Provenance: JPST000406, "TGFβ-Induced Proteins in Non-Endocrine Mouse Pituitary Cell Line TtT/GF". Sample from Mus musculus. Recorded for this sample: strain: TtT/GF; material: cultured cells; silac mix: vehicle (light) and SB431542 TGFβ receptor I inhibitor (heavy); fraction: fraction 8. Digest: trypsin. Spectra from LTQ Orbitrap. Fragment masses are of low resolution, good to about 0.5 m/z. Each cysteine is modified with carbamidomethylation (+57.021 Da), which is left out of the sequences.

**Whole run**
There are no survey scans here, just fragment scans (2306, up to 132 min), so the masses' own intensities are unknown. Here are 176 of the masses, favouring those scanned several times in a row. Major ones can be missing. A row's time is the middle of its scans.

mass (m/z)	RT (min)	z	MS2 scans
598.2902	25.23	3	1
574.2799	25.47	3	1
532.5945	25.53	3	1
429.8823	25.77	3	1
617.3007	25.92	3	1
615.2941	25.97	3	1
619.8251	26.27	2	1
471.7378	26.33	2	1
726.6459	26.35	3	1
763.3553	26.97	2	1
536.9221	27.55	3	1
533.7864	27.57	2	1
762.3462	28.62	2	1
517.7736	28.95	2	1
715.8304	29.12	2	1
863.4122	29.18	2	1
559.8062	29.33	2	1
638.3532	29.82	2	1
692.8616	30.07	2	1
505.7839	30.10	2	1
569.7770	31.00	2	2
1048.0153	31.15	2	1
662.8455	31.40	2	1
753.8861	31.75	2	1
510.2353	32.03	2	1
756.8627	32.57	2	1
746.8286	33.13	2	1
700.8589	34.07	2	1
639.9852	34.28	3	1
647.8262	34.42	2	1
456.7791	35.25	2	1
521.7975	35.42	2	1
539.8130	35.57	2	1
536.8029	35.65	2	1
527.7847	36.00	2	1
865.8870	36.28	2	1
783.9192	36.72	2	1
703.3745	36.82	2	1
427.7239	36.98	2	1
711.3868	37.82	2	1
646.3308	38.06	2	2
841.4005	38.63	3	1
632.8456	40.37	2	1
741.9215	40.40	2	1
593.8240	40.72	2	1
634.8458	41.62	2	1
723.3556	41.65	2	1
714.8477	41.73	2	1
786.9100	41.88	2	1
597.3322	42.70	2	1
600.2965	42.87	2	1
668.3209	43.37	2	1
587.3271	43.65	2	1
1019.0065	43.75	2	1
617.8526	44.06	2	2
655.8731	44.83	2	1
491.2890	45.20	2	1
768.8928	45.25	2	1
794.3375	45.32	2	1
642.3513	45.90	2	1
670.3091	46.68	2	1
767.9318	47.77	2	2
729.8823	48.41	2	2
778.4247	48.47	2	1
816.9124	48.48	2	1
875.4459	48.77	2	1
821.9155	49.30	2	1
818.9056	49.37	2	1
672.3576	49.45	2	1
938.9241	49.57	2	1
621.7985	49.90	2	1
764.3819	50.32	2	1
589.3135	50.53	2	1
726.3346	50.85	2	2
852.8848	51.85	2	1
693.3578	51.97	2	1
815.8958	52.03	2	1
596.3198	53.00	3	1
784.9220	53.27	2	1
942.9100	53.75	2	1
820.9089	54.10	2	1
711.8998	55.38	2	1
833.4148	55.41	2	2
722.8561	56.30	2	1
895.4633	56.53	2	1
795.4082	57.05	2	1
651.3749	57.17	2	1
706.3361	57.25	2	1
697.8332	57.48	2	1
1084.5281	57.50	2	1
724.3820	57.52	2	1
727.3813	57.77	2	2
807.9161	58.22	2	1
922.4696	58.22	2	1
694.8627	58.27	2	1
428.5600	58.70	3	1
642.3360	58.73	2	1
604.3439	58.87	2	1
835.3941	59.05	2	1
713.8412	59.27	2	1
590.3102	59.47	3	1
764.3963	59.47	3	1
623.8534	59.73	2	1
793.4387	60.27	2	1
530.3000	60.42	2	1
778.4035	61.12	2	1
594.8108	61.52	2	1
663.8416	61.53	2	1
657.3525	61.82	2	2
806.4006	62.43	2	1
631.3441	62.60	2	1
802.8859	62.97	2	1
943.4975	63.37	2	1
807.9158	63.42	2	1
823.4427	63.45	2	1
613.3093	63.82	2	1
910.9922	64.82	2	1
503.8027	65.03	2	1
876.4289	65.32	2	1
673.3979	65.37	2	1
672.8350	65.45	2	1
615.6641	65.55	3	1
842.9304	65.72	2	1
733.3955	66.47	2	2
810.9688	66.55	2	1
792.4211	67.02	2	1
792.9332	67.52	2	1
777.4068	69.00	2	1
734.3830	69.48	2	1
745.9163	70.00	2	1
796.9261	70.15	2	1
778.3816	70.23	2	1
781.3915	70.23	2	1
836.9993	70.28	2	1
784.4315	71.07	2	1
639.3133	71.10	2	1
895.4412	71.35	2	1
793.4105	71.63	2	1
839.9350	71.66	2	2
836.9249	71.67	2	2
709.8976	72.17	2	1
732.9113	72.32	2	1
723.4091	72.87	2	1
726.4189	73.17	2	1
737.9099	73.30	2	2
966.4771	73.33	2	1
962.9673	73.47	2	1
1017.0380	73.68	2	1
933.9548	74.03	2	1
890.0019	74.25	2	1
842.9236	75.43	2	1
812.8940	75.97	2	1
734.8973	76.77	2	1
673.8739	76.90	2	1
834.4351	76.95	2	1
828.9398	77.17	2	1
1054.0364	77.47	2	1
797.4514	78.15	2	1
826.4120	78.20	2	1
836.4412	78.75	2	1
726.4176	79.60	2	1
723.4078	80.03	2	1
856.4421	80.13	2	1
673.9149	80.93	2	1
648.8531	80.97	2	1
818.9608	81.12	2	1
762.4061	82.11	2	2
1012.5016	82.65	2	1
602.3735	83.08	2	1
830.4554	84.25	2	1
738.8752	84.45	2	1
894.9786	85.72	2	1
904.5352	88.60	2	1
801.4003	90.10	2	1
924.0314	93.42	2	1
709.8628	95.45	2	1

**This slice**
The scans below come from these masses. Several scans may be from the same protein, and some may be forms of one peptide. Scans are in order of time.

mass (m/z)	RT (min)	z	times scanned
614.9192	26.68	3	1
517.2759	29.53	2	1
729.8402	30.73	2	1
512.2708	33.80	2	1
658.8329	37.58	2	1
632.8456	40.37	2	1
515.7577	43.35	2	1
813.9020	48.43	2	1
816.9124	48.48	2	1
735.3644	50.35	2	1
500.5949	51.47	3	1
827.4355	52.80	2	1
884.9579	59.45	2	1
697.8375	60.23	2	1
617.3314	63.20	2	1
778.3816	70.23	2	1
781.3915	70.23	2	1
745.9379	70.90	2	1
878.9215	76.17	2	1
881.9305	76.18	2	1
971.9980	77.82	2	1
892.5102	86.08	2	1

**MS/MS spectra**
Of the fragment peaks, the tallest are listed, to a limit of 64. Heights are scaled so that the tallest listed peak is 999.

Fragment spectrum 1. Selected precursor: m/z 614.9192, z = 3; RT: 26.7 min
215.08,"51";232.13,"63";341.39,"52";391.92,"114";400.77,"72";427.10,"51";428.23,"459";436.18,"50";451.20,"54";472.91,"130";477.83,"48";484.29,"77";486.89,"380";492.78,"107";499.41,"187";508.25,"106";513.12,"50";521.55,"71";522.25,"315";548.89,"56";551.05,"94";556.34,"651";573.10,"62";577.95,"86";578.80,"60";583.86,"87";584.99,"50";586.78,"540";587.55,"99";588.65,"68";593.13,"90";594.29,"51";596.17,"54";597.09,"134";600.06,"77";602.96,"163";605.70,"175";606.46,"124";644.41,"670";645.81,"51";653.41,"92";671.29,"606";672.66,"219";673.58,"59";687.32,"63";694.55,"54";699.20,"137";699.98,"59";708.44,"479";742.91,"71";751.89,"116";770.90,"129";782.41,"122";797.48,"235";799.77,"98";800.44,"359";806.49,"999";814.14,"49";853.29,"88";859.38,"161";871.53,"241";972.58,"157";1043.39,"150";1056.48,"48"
Fragment annotation: b2 (232.13), y2 (341.39), y7^2 (400.77), y3 (428.23), y8^2 (436.18), b9-H2O^2 (477.83), b9^2 (486.89), y9^2 (492.78), y4 (499.41), b10^2 (522.25), y5 (556.34), b11-H2O^2 or y11-H2O^2 (577.95), b11^2 or y11^2 (586.78), b12^2 (644.41), y6-H2O or b6-H2O (653.41), y6 or b6 (671.29), b13^2 (672.66), b14^2 (708.44), b15-H2O^2 (742.91), b15^2 (751.89), y14^2 (770.90), y7-H2O (782.41), y15-H2O^2 (797.48), y7 (800.44), y15^2 (806.49), b8 (859.38), y8 (871.53), b9 (972.58), b10 (1043.39)
Potential peptides:
* ACACAHGMLAEDGASCR(+6) (prob. 99%)
From: Prolow-density lipoprotein receptor-related protein 1 (Lrp1, Q91ZX7)

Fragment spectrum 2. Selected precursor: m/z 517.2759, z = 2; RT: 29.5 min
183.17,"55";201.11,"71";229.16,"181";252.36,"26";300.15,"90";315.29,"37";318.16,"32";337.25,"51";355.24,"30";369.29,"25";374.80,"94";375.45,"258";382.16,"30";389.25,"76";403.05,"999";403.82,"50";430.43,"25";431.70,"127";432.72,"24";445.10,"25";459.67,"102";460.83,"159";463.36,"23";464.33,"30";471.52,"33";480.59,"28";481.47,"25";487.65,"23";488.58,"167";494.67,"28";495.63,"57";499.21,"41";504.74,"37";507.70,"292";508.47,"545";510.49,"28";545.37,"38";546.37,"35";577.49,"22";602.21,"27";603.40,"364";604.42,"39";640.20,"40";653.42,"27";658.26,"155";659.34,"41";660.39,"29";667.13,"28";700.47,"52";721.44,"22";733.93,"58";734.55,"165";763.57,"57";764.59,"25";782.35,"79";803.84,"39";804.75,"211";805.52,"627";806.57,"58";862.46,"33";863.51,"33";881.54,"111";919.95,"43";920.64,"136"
Fragment annotation: a2 (201.11), b2 (229.16), y2 (252.36), b3 (300.15), y3 (389.25), y7^2 (403.05), y8^2 (460.83), y4 (488.58), parent-H2O^2 (508.47), y5 (603.40), y5 13C (604.42), y6 (734.55), b7 (782.35), y7 (805.52), y7 13C (806.57), b8-H2O (863.51), b8 (881.54), y8 (920.64)
Potential peptides:
* IDAMDVHVK(+6) (prob. 99%)
From: Prolow-density lipoprotein receptor-related protein 1 (Lrp1, Q91ZX7)

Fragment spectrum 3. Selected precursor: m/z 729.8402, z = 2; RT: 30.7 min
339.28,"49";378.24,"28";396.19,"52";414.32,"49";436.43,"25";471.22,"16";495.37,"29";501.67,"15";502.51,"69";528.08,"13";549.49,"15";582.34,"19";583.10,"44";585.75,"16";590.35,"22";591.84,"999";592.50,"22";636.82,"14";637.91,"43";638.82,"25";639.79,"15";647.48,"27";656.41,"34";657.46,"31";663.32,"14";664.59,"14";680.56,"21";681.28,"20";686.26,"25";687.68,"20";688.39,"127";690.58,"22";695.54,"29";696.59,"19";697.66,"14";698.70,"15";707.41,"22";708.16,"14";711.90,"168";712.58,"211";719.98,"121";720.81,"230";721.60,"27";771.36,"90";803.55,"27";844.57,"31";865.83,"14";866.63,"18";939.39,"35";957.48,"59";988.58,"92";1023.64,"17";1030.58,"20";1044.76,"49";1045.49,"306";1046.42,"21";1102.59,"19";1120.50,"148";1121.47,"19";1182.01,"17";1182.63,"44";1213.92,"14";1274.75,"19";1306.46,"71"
Fragment annotation: y2 (339.28), b3-H2O (396.19), b3 (414.32), y10^2 (591.84), y5 (688.39), parent-H2O^2 (720.81), b7 (771.36), y6 (803.55), b9-H2O (939.39), b9 (957.48), y8 (988.58), y9 (1045.49), y9 13C (1046.42), b10 (1120.50), b10 13C (1121.47), y10 (1182.63), b11 (1306.46)
Potential peptides:
* FEHGGQDSVYWK(+6) (prob. 99%)
From: F-box only protein 2 (Fbxo2, Q80UW2)

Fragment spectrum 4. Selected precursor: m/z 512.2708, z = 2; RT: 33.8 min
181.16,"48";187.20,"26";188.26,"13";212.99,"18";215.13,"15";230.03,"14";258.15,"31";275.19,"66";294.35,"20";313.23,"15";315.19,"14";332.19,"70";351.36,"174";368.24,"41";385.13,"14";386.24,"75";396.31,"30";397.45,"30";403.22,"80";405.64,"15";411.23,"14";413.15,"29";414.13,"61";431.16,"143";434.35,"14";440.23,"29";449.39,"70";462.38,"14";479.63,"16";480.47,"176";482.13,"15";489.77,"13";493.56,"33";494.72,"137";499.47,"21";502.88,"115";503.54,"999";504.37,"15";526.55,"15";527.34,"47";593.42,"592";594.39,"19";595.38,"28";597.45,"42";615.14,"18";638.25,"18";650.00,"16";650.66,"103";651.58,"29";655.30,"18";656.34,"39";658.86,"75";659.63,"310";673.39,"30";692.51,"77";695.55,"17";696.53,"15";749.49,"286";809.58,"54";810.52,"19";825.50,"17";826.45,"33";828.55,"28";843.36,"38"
Fragment annotation: y1 (181.16), b2-NH3 (258.15), b2 (275.19), y2 (294.35), b3 (332.19), y3 (351.36), a4 (403.22), b4-H2O (413.15), b4-NH3 (414.13), b4 (431.16), y4 (480.47), parent-H2O^2 (503.54), b5-NH3 (527.34), y5 (593.42), y5 13C (594.39), b6-NH3 (656.34), b6 (673.39), y6 (692.51), y7 (749.49), b8-NH3 (826.45), b8 (843.36)
Potential peptides:
* CNGVLEGIR(+6) (prob. 99%)
From: Myosin-9 (Myh9, Q8VDD5) (or a close relative)

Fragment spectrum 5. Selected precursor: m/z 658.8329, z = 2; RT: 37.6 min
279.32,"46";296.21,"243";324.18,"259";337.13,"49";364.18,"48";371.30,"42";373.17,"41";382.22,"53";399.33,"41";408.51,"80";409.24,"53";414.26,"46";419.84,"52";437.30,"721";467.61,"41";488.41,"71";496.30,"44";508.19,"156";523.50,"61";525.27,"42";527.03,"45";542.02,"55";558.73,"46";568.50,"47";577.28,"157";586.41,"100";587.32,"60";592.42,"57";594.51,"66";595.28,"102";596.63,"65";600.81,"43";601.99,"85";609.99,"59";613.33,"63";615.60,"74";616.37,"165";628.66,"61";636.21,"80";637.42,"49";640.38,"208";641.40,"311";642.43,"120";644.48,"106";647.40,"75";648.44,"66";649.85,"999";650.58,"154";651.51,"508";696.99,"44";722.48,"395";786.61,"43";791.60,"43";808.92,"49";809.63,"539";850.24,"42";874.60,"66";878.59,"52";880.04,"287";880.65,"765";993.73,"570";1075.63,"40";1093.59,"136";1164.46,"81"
Fragment annotation: a2 (296.21), b2 (324.18), y4 (408.51), a3 (409.24), b3 (437.30), b4 (508.19), y5 (523.50), b5-H2O (577.28), y6 (594.51), b5 (595.28), parent-H2O^2 (649.85), y7 (651.51), y8 (722.48), y9-H2O (791.60), y9 (809.63), y10 (880.65), y11 (993.73), b11-H2O (1075.63), b11 (1093.59), b12 (1164.46)
Potential peptides:
* CYIASAGADALAK(+6) (prob. 99%)
From: Striatin (Strn, O55106)

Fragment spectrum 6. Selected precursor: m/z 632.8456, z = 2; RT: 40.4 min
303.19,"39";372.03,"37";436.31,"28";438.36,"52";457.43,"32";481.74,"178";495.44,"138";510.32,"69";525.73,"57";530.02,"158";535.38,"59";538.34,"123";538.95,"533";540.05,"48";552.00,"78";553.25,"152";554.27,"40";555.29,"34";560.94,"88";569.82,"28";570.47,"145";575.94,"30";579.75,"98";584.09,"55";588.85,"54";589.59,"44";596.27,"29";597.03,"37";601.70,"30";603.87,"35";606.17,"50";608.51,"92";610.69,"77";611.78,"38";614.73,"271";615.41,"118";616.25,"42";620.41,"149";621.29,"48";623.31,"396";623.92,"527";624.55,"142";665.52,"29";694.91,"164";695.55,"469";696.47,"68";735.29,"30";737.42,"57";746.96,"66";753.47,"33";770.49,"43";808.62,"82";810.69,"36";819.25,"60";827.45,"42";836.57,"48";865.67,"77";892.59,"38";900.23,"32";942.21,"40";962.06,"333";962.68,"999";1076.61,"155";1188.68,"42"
Fragment annotation: b3 (303.19), y4 (438.36), b5 (457.43), y5 (495.44), y11-H2O^2 (530.02), y11^2 (538.95), b6 (570.47), y12^2 (589.59), y6 (608.51), parent-H2O^2 (623.92), y7 (695.55), y7 13C (696.47), b8-NH3 (753.47), b8 (770.49), y8 (808.62), b9 (827.45), y9 (865.67), y10 (962.68), y11 (1076.61)
Potential peptides:
* STNPGISIGDVAK(+6) (prob. 99%)
From: High mobility group protein B3 (Hmgb3, O54879)

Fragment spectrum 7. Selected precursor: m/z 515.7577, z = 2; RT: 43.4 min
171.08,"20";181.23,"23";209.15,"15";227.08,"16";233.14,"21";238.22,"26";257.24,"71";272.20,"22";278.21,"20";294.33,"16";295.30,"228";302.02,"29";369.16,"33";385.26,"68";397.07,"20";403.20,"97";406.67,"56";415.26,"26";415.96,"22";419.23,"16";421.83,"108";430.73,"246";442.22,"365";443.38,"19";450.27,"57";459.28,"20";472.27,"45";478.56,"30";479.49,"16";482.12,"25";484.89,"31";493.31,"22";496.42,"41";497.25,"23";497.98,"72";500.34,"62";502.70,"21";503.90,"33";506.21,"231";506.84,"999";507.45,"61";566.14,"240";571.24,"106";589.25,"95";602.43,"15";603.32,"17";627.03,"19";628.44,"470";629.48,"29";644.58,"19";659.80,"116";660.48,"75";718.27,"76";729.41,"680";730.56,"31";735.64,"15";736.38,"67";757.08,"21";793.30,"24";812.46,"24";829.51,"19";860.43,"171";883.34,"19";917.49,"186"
Fragment annotation: y1 (181.23), y2 (238.22), y5^2 (257.24), y3 (295.30), b4-H2O (385.26), b4 (403.20), y8-H2O^2 (421.83), y8^2 (430.73), y4 (442.22), y4 13C (443.38), b5-H2O (500.34), parent-H2O^2 (506.84), b6-H2O (571.24), b6 (589.25), y6 (628.44), y6 13C (629.48), b7-H2O (718.27), y7 (729.41), y7 13C (730.56), b7 (736.38), b8 (793.30), y8 (860.43), y9 (917.49)
Potential peptides:
* LGMTDAFGGR(+6) (prob. 99%)
From: Serpin B6 (Serpinb6, Q60854)

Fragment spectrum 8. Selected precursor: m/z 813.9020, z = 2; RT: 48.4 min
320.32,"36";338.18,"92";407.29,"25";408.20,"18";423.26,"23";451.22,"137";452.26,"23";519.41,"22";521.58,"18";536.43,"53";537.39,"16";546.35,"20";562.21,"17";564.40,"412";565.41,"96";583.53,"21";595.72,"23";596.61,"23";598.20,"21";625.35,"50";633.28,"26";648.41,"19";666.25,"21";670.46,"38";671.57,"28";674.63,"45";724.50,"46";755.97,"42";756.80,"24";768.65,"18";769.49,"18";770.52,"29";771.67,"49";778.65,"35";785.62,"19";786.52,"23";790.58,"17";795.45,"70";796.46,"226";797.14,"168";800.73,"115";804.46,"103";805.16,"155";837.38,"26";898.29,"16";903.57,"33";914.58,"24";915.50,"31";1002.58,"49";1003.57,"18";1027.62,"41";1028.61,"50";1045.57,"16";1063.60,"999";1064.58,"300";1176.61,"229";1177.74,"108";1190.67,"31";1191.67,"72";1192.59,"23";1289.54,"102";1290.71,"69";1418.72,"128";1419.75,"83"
Fragment annotation: b3-H2O (320.32), b3 (338.18), a4 (423.26), b4 (451.22), b4 13C (452.26), a5 (536.43), b5-H2O (546.35), b5 (564.40), b5 13C (565.41), y5 (625.35), y13^2 (778.65), parent-H2O^2 (805.16), y7 (837.38), b8 (903.57), b9 (1002.58), b9 13C (1003.57), y9 (1063.60), y9 13C (1064.58), y10 (1176.61), y10 13C (1177.74), y11 (1289.54), y11 13C (1290.71), y12 (1418.72), y12 13C (1419.75)
Potential peptides:
* AHEILPELVCCSAK (prob. 99%)
From: T-complex protein 1 subunit theta (Cct8, P42932)

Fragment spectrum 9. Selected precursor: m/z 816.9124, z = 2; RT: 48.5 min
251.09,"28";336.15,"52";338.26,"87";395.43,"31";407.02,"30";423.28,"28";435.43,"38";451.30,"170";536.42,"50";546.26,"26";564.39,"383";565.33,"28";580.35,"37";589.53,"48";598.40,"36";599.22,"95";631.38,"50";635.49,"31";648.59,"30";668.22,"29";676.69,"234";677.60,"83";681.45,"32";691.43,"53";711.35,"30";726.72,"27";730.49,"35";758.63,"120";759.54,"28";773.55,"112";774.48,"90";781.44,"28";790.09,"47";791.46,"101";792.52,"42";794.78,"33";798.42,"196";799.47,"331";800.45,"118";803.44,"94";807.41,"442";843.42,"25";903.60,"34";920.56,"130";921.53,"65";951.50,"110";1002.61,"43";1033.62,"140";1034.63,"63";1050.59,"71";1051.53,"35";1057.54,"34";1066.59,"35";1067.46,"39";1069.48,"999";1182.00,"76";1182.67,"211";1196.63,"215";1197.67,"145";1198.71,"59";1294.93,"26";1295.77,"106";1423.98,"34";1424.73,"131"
Relative to scan 8, the neutral mass is about 6.02 Da heavier. Shared peaks include scan 8's b3, b4, b5, b8 and b9. Moved by the same mass: scan 8's y5 to 631.38, y7 to 843.42, y9 to 1069.48, y10 to 1182.67, y11 to 1295.77.
Fragment annotation: b3 (338.26), a4 (423.28), b4 (451.30), a5 (536.42), b5 (564.39), b5 13C (565.33), y5 (631.38), y11^2 (648.59), y6 (730.49), y13^2 (781.44), y7 (843.42), b8 (903.60), b9 (1002.61), y9 (1069.48), y10 (1182.67), y11 (1295.77), y12 (1424.73)
Potential peptides:
* AHEILPELVCCSAK(+6) (prob. 99%)
From: T-complex protein 1 subunit theta (Cct8, P42932)

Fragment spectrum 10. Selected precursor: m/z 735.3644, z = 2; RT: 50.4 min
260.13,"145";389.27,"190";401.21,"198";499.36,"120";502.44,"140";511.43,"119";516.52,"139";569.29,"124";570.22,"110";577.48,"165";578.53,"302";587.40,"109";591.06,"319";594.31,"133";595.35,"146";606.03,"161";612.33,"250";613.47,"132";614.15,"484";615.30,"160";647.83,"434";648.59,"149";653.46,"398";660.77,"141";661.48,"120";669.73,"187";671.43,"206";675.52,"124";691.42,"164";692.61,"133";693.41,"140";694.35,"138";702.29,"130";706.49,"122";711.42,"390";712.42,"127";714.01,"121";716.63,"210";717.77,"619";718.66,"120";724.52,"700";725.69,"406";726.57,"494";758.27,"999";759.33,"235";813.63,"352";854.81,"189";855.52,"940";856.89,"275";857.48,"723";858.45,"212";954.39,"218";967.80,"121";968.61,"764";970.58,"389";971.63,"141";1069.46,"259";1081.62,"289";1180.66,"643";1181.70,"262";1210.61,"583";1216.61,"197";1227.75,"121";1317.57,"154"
Fragment annotation: b2 (260.13), b3 (389.27), y3 (401.21), y4-NH3 (499.36), b4 (502.44), y4 (516.52), a5 (587.40), y10^2 (606.03), y5 (653.46), y6-H2O (706.49), y6 (724.52), y6 13C (725.69), parent-H2O^2 (726.57), y7 (855.52), b8 (954.39), y8 (968.61), b9 (1069.46), y9 (1081.62), y10 (1210.61), b10 (1216.61), b11 (1317.57)
Potential peptides:
* MQELLMAHDFTK(+6) (prob. 99%)
From: EH domain-containing protein 2 (Ehd2, Q8BH64)

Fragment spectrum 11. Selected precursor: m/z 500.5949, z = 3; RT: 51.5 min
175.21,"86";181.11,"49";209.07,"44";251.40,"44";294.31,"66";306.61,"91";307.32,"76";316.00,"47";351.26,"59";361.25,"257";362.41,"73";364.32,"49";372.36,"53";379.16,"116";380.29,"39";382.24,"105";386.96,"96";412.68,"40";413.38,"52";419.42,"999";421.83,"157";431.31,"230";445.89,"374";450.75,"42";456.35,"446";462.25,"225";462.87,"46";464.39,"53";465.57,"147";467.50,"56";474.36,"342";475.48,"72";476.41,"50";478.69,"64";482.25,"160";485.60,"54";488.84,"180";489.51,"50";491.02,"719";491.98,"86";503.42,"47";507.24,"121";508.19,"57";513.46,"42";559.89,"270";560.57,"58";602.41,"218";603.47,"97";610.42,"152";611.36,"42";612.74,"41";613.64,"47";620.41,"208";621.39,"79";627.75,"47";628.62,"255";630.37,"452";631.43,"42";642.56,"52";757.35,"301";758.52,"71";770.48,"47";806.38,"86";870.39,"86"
Fragment annotation: y1 (181.11), y2 (294.31), y6^2 (372.36), b6^2 (379.16), b3 (382.24), y10^3 (419.42), y3 (431.31), y7^2 (445.89), y11^3 (462.25), b8-H2O^2 (491.02), y8^2 (503.42), y9^2 (559.89), b5 (610.42), b5 13C (611.36), y10^2 (628.62), y5 (630.37), y5 13C (631.43), b6 (757.35), b6 13C (758.52), b7 (870.39)
Potential peptides:
* DEHLDFIQAHLR(+6) (prob. 99%)
From: Cytoplasmic dynein 1 light intermediate chain 2 (Dync1li2, Q6PDL0)

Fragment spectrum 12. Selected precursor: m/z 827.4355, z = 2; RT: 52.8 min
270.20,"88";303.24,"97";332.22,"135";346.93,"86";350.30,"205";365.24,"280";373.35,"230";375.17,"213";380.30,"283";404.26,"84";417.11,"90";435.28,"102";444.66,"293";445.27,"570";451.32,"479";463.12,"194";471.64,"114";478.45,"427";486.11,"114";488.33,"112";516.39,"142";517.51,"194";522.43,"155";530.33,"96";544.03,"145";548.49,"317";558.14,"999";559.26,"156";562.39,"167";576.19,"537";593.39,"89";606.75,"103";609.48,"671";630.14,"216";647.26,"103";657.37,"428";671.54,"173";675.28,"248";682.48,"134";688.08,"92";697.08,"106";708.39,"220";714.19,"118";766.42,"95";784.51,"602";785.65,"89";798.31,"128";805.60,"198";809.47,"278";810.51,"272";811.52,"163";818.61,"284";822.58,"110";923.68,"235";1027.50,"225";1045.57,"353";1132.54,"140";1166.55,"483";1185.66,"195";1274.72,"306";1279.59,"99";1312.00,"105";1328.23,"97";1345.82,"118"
Fragment annotation: b3 (375.17), y7^2 (435.28), b4 (488.33), y5 (609.48), y12^2 (697.08), b6 (714.19), parent-H2O^2 (818.61), b9-H2O (1027.50), b9 (1045.57), y10 (1166.55), y11 (1279.59)
Potential peptides:
* TCIIPEAFLVFTSR (prob. 90%)
From: Low-density lipoprotein receptor-related protein 5 (Lrp5, Q91VN0)

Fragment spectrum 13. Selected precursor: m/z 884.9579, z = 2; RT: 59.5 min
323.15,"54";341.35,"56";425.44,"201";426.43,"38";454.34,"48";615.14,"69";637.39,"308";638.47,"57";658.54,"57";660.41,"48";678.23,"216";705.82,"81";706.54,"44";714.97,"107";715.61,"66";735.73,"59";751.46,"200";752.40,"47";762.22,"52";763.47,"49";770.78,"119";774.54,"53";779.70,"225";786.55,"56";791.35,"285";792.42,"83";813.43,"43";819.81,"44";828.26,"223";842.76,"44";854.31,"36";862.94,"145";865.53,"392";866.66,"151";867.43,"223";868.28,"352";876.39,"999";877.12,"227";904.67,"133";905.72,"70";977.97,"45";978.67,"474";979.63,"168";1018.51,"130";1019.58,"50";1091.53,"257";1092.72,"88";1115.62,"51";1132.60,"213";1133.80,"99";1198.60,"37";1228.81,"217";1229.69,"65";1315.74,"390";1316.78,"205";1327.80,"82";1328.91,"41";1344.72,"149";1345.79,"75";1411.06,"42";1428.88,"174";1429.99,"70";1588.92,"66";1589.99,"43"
Fragment annotation: b3-H2O (323.15), b3 (341.35), y3 (425.44), b4 (454.34), y10^2 (615.14), y5 (637.39), y5 13C (638.47), y11^2 (658.54), b6-H2O (660.41), b6 (678.23), y12^2 (714.97), y6 (751.46), y6 13C (752.40), b7-NH3 (774.54), y13^2 (779.70), b7 (791.35), b7 13C (792.42), y14^2 (828.26), y7 (865.53), y7 13C (866.66), parent-H2O^2 (876.39), b8 (904.67), b8 13C (905.72), y8 (978.67), y8 13C (979.63), b9 (1018.51), b9 13C (1019.58), y9 (1091.53), y9 13C (1092.72), b10-NH3 (1115.62), b10 (1132.60), y10 (1228.81), y11 (1315.74), y11 13C (1316.78), b12-NH3 (1327.80), b12-NH3 13C (1328.91), b12 (1344.72), b12 13C (1345.79), y12 (1428.88), y12 13C (1429.99), b14 (1588.92), b14 13C (1589.99)
Potential peptides:
* NPEISHLLNNPDIMR(+6) (prob. 99%)
From: Ubiquilin-2 (Ubqln2, Q9QZM0)

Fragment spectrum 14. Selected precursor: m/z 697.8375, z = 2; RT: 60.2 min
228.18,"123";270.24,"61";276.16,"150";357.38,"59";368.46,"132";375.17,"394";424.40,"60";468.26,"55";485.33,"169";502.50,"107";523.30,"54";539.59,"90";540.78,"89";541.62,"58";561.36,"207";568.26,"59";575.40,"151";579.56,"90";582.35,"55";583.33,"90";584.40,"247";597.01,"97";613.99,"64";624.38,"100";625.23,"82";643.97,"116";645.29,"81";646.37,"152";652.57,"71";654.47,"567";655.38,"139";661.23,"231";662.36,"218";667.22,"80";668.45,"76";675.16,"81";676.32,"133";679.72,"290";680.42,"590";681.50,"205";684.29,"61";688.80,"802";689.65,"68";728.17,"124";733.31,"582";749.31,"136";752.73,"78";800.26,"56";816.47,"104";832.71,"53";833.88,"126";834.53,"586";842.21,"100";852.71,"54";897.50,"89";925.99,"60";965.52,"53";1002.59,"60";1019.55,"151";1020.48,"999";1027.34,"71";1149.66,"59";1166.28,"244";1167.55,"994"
Fragment annotation: b2 (228.18), b3 (375.17), b4 (561.36), y9-H2O^2 (575.40), y9^2 (584.40), b5-NH3 (645.29), y5 (646.37), b5 (662.36), parent-H2O^2 (688.80), y6 (733.31), b6 (749.31), y7 (834.53), y8-H2O (1002.59), y8 (1020.48), b8 (1027.34), y9-H2O (1149.66), y9 (1167.55)
Potential peptides:
* NLFWTSYDTNK(+6) (prob. 99%)
From: Prolow-density lipoprotein receptor-related protein 1 (Lrp1, Q91ZX7)

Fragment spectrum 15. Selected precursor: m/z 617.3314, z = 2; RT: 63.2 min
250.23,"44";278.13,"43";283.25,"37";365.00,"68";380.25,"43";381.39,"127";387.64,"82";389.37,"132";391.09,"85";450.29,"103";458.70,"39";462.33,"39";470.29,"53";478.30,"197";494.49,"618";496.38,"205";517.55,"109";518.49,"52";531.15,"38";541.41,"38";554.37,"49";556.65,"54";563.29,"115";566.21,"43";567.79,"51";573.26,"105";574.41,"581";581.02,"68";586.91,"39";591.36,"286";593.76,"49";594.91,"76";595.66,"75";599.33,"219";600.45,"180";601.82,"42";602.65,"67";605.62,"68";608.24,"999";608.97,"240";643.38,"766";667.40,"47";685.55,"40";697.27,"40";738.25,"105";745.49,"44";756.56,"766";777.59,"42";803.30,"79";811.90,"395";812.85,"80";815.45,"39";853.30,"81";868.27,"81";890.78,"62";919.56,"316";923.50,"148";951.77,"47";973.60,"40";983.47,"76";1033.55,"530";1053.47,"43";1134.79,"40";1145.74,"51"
Fragment annotation: y3 (381.39), a4 (450.29), b4 (478.30), y4 (496.38), y8^2 (517.55), b5-H2O (573.26), b5 (591.36), parent-H2O^2 (608.24), y5 (643.38), y6 (756.56), y7 (919.56), b8-NH3 (923.50), y8 (1033.55), b9 (1053.47), y9 (1134.79)
Potential peptides:
* VTNYIFDSLR(+6) (prob. 99%)
From: TBC1 domain family member 15 (Tbc1d15, Q9CXF4)

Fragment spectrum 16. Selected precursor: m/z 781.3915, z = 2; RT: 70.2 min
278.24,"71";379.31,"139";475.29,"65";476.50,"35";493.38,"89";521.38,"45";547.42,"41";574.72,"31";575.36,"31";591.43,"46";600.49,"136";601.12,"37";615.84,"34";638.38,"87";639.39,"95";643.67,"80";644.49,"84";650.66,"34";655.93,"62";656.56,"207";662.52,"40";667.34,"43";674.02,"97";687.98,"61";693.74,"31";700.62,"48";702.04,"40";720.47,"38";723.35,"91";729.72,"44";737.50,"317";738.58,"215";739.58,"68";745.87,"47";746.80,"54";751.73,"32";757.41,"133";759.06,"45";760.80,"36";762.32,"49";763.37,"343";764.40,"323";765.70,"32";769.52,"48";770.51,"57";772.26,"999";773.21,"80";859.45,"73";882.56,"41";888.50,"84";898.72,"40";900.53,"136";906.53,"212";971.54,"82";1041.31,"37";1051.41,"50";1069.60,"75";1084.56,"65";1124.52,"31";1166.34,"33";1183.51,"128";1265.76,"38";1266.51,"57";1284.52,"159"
Fragment annotation: y2 (278.24), y3 (379.31), y4-H2O (475.29), y4 (493.38), b6 (591.43), y5-H2O (638.38), y5-NH3 (639.39), b7-H2O (644.49), y5 (656.56), b7 (662.52), b8-H2O (757.41), y6-H2O (769.52), y6-NH3 (770.51), parent-H2O^2 (772.26), y7-H2O (882.56), b9-H2O (888.50), y7 (900.53), b9 (906.53), y8 (971.54), b10 (1069.60), b11 (1183.51), b12 (1284.52)
Potential peptides:
* GSFGELALMYNTPR(+6) (prob. 99%)
From: cAMP-dependent protein kinase type II-alpha regulatory subunit (Prkar2a, P12367) (or a close relative)

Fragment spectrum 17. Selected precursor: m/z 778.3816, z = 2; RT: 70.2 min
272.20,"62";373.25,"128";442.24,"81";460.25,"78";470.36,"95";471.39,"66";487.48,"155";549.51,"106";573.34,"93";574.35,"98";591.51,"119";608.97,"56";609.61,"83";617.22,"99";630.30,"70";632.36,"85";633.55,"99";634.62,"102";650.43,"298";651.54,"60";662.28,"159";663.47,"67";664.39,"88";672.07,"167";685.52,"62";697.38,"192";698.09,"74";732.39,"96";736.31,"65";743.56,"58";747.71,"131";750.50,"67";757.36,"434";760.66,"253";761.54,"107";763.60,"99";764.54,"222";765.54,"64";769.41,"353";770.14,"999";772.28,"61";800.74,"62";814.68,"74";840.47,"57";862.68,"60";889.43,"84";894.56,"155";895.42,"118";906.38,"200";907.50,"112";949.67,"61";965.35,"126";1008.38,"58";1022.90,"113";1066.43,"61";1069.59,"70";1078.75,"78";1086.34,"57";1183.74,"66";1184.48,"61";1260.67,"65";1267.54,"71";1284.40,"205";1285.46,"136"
Against scan 16, this peptide measures about 6.02 Da lighter. Recurring here: scan 16's b6, b7, b9, b10, b11 and b12. Moved by the same mass: scan 16's y2 to 272.20, y3 to 373.25, y4 to 487.48, y5 to 650.43, y7 to 894.56.
Fragment annotation: y2 (272.20), y3 (373.25), b5-H2O (460.25), y4-NH3 (470.36), y4 (487.48), b6-H2O (573.34), b6 (591.51), y5-H2O (632.36), y5 (650.43), y5 13C (651.54), b7 (662.28), b7 13C (663.47), b8-H2O (757.36), parent-H2O^2 (769.41), y7 (894.56), b9 (906.38), b9 13C (907.50), y8 (965.35), b10 (1069.59), y9 (1078.75), b11 (1183.74), b12-NH3 (1267.54), b12 (1284.40), b12 13C (1285.46)
Potential peptides:
* GSFGELALMYNTPR (prob. 99%)
From: cAMP-dependent protein kinase type II-alpha regulatory subunit (Prkar2a, P12367) (or a close relative)

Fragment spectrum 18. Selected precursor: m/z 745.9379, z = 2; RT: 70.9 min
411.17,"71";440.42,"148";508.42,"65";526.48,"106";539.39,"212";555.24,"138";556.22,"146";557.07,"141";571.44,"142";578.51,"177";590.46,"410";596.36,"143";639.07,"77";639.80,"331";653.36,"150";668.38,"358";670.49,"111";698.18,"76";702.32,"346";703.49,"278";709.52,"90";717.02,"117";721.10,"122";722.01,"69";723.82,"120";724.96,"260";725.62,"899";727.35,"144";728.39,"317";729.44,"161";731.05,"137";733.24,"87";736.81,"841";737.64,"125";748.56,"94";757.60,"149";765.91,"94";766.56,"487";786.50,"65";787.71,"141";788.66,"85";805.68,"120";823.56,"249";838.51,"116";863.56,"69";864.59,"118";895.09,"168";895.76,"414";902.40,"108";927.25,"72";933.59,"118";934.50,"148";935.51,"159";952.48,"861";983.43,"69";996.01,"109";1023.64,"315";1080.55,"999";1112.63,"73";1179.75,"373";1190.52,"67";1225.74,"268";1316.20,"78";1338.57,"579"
Fragment annotation: a5 (440.42), y4 (508.42), b6 (539.39), b7-H2O (578.51), y12^2 (590.46), b7 (596.36), y13^2 (639.80), b8 (653.36), y5 (668.38), y6 (725.62), parent-H2O^2 (736.81), b9-H2O (748.56), b9 (766.56), b10 (823.56), y7 (838.51), y8 (895.76), y9-H2O (934.50), y9-NH3 (935.51), y9 (952.48), b11 (983.43), y10 (1023.64), y11 (1080.55), b12 (1112.63), y12 (1179.75), b13 (1225.74), b14 (1338.57)
Potential peptides:
* VLVVGAGGIGCELLK(+6) (prob. 99%)
From: SUMO-activating enzyme subunit 2 (Uba2, Q9Z1F9)

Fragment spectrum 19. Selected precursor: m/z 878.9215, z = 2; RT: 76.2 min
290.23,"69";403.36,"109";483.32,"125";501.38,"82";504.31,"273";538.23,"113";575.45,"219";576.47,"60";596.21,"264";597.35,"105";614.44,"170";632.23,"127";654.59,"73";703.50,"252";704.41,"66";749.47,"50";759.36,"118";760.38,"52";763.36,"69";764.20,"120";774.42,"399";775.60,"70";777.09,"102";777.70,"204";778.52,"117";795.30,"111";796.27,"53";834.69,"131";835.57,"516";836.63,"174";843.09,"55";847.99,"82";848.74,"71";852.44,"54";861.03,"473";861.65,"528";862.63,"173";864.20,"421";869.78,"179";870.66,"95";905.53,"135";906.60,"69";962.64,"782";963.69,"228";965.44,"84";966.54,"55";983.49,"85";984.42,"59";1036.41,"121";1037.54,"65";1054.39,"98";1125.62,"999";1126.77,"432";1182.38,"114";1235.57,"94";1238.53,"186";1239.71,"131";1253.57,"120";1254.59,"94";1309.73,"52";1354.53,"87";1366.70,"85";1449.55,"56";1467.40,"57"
Fragment annotation: y2 (290.23), y3 (403.36), b6-H2O (501.38), y4 (504.31), y5 (575.45), y5 13C (576.47), b7-H2O (614.44), b7 (632.23), y6 (703.50), y6 13C (704.41), y14^2 (749.47), y7 (774.42), y7 13C (775.60), b8 (795.30), b8 13C (796.27), b9 (852.44), parent-H2O^2 (869.78), y8 (905.53), y8 13C (906.60), y9 (962.64), y9 13C (963.69), b10-H2O (965.44), b10-H2O 13C (966.54), b10 (983.49), b10 13C (984.42), b11-H2O (1036.41), b11-H2O 13C (1037.54), b11 (1054.39), y10 (1125.62), y10 13C (1126.77), b12 (1182.38), b13-H2O (1235.57), y11 (1238.53), y11 13C (1239.71), b13 (1253.57), b13 13C (1254.59), y12 (1309.73), b14 (1354.53), y13 (1366.70)
Potential peptides:
* TTGMGAIYGMAQATIDR (prob. 99%)
From: Sphingosine-1-phosphate lyase 1 (Sgpl1, Q8R0X7)

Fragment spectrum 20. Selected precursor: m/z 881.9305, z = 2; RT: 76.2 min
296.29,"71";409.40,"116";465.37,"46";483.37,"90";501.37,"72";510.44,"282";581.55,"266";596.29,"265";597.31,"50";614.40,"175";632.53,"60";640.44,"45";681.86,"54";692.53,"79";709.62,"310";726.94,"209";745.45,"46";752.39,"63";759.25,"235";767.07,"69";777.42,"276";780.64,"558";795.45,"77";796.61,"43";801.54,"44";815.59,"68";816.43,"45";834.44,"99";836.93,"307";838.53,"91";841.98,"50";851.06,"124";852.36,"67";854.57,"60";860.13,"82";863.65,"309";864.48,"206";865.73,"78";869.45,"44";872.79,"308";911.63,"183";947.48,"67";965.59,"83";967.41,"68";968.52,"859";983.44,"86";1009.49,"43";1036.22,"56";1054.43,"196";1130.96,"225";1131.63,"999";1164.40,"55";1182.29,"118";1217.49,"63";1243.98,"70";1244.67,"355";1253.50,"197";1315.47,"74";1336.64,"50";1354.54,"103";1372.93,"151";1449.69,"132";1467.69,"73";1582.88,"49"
Compared with scan 19, this peptide measures about 6.02 Da heavier. Shared peaks include that scan's b7, b8, b9, b10, b11, b13 and b14. Moved by the same mass: that scan's y2 to 296.29, y3 to 409.40, y4 to 510.44, y5 to 581.55, y6 to 709.62.
Fragment annotation: y2 (296.29), y3 (409.40), b6-H2O (501.37), y4 (510.44), y5 (581.55), b7-H2O (614.40), b7 (632.53), y6-NH3 (692.53), y6 (709.62), b8-H2O (777.42), y7 (780.64), b8 (795.45), b8 13C (796.61), b9-H2O (834.44), b9 (852.36), parent-H2O^2 (872.79), y8 (911.63), b10-H2O (965.59), y9 (968.52), b10 (983.44), b11 (1054.43), y10 (1131.63), y11 (1244.67), b13 (1253.50), b14-H2O (1336.64), b14 (1354.54), y13 (1372.93), b15-H2O (1449.69), b15 (1467.69), b16 (1582.88)
Potential peptides:
* TTGMGAIYGMAQATIDR(+6) (prob. 99%)
From: Sphingosine-1-phosphate lyase 1 (Sgpl1, Q8R0X7)

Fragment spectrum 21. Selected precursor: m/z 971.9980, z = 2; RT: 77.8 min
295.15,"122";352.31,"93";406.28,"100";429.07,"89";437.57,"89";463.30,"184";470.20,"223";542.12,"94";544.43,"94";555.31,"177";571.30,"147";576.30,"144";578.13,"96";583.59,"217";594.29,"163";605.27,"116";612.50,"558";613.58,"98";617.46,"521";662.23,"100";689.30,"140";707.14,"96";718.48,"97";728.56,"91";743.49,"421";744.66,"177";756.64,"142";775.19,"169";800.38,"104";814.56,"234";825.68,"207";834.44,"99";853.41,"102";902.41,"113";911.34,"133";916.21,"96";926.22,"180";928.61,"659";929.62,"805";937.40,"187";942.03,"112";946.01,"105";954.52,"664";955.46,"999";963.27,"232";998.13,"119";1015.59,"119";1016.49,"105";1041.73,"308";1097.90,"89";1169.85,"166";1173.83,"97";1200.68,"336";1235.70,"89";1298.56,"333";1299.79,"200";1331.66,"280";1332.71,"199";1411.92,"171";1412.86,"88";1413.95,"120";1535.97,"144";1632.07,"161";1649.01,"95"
Fragment annotation: y2 (295.15), y4 (555.31), y5 (612.50), y5 13C (613.58), a5 (617.46), y6 (743.49), y6 13C (744.66), b6-H2O (756.64), y7 (814.56), y14^2 (834.44), b7 (902.41), y8 (928.61), parent-H2O^2 (963.27), b8 (1015.59), y9 (1041.73), y10 (1169.85), b10 (1200.68), y11 (1298.56), b11 (1331.66), b11 13C (1332.71), y12 (1411.92), y12 13C (1412.86), b13 (1535.97), b14 (1649.01)
Potential peptides:
* FQQQLEQLNAMGFLNR(+6) (prob. 99%)
From: Ubiquilin-2 (Ubqln2, Q9QZM0)

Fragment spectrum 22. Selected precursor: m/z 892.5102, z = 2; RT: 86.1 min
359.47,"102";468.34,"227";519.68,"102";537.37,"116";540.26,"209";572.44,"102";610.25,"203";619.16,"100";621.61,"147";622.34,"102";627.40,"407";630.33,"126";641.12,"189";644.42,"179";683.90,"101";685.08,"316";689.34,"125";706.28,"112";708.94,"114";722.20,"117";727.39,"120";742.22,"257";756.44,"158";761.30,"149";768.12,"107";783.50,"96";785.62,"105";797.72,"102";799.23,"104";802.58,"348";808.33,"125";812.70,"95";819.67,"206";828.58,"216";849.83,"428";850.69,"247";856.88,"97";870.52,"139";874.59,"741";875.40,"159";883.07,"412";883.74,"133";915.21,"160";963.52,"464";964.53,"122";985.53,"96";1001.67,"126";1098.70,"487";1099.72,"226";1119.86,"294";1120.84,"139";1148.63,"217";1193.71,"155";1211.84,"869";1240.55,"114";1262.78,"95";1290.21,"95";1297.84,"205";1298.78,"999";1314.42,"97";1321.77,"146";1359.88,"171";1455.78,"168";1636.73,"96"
Fragment annotation: b5-H2O (468.34), y5 (537.37), y15^2 (785.62), y7 (797.72), b8 (799.23), parent-H2O^2 (883.07), y9 (985.53), y11-H2O (1193.71), y11 (1211.84), y12 (1298.78), b14-H2O (1455.78)
Potential peptides:
* TLASLSPETSLFIIASK(+6) (prob. 75%)
* something else (prob. 25%)
From: Glucose-6-phosphate isomerase (Gpi, P06745), if the peptide is right

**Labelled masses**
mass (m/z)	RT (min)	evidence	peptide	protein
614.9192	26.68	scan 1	ACACAHGMLAEDGASCR(+6)	Lrp1
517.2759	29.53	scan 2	IDAMDVHVK(+6)	Lrp1
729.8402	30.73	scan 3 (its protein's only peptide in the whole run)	FEHGGQDSVYWK(+6)	Fbxo2 (rests on one peptide)
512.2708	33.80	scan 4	CNGVLEGIR(+6)	Myh9 (or a close relative)
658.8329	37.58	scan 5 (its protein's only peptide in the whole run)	CYIASAGADALAK(+6)	Strn (rests on one peptide)
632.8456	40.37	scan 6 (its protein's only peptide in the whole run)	STNPGISIGDVAK(+6)	Hmgb3 (rests on one peptide)
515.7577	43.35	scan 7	LGMTDAFGGR(+6)	Serpinb6
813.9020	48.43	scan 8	AHEILPELVCCSAK	Cct8
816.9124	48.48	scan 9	AHEILPELVCCSAK(+6)	Cct8
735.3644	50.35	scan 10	MQELLMAHDFTK(+6)	Ehd2
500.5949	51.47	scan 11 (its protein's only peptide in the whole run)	DEHLDFIQAHLR(+6)	Dync1li2 (rests on one peptide)
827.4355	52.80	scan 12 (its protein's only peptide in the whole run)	TCIIPEAFLVFTSR	Lrp5 (rests on one peptide)
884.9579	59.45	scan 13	NPEISHLLNNPDIMR(+6)	Ubqln2
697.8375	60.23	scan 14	NLFWTSYDTNK(+6)	Lrp1
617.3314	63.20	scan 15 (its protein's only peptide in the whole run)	VTNYIFDSLR(+6)	Tbc1d15 (rests on one peptide)
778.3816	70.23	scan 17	GSFGELALMYNTPR	Prkar2a (or a close relative)
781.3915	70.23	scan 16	GSFGELALMYNTPR(+6)	Prkar2a (or a close relative)
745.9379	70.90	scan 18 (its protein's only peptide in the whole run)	VLVVGAGGIGCELLK(+6)	Uba2 (rests on one peptide)
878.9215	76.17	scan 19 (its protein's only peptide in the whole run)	TTGMGAIYGMAQATIDR	Sgpl1 (rests on one peptide)
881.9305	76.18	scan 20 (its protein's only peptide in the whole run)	TTGMGAIYGMAQATIDR(+6)	Sgpl1 (rests on one peptide)
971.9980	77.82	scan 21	FQQQLEQLNAMGFLNR(+6)	Ubqln2
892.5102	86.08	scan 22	TLASLSPETSLFIIASK(+6) (uncertain)	Gpi, if the peptide is right

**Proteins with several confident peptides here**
- Scans 1, 2 and 14: 3 peptides of Prolow-density lipoprotein receptor-related protein 1 (Lrp1, Q91ZX7). These scans cover residues 1672-1682, 2180-2196 and 3903-3911 of its 4545 residues.
- Scans 13 and 21: 2 peptides of Ubiquilin-2 (Ubqln2, Q9QZM0). These scans cover residues 229-243 and 596-611 of its 638 residues.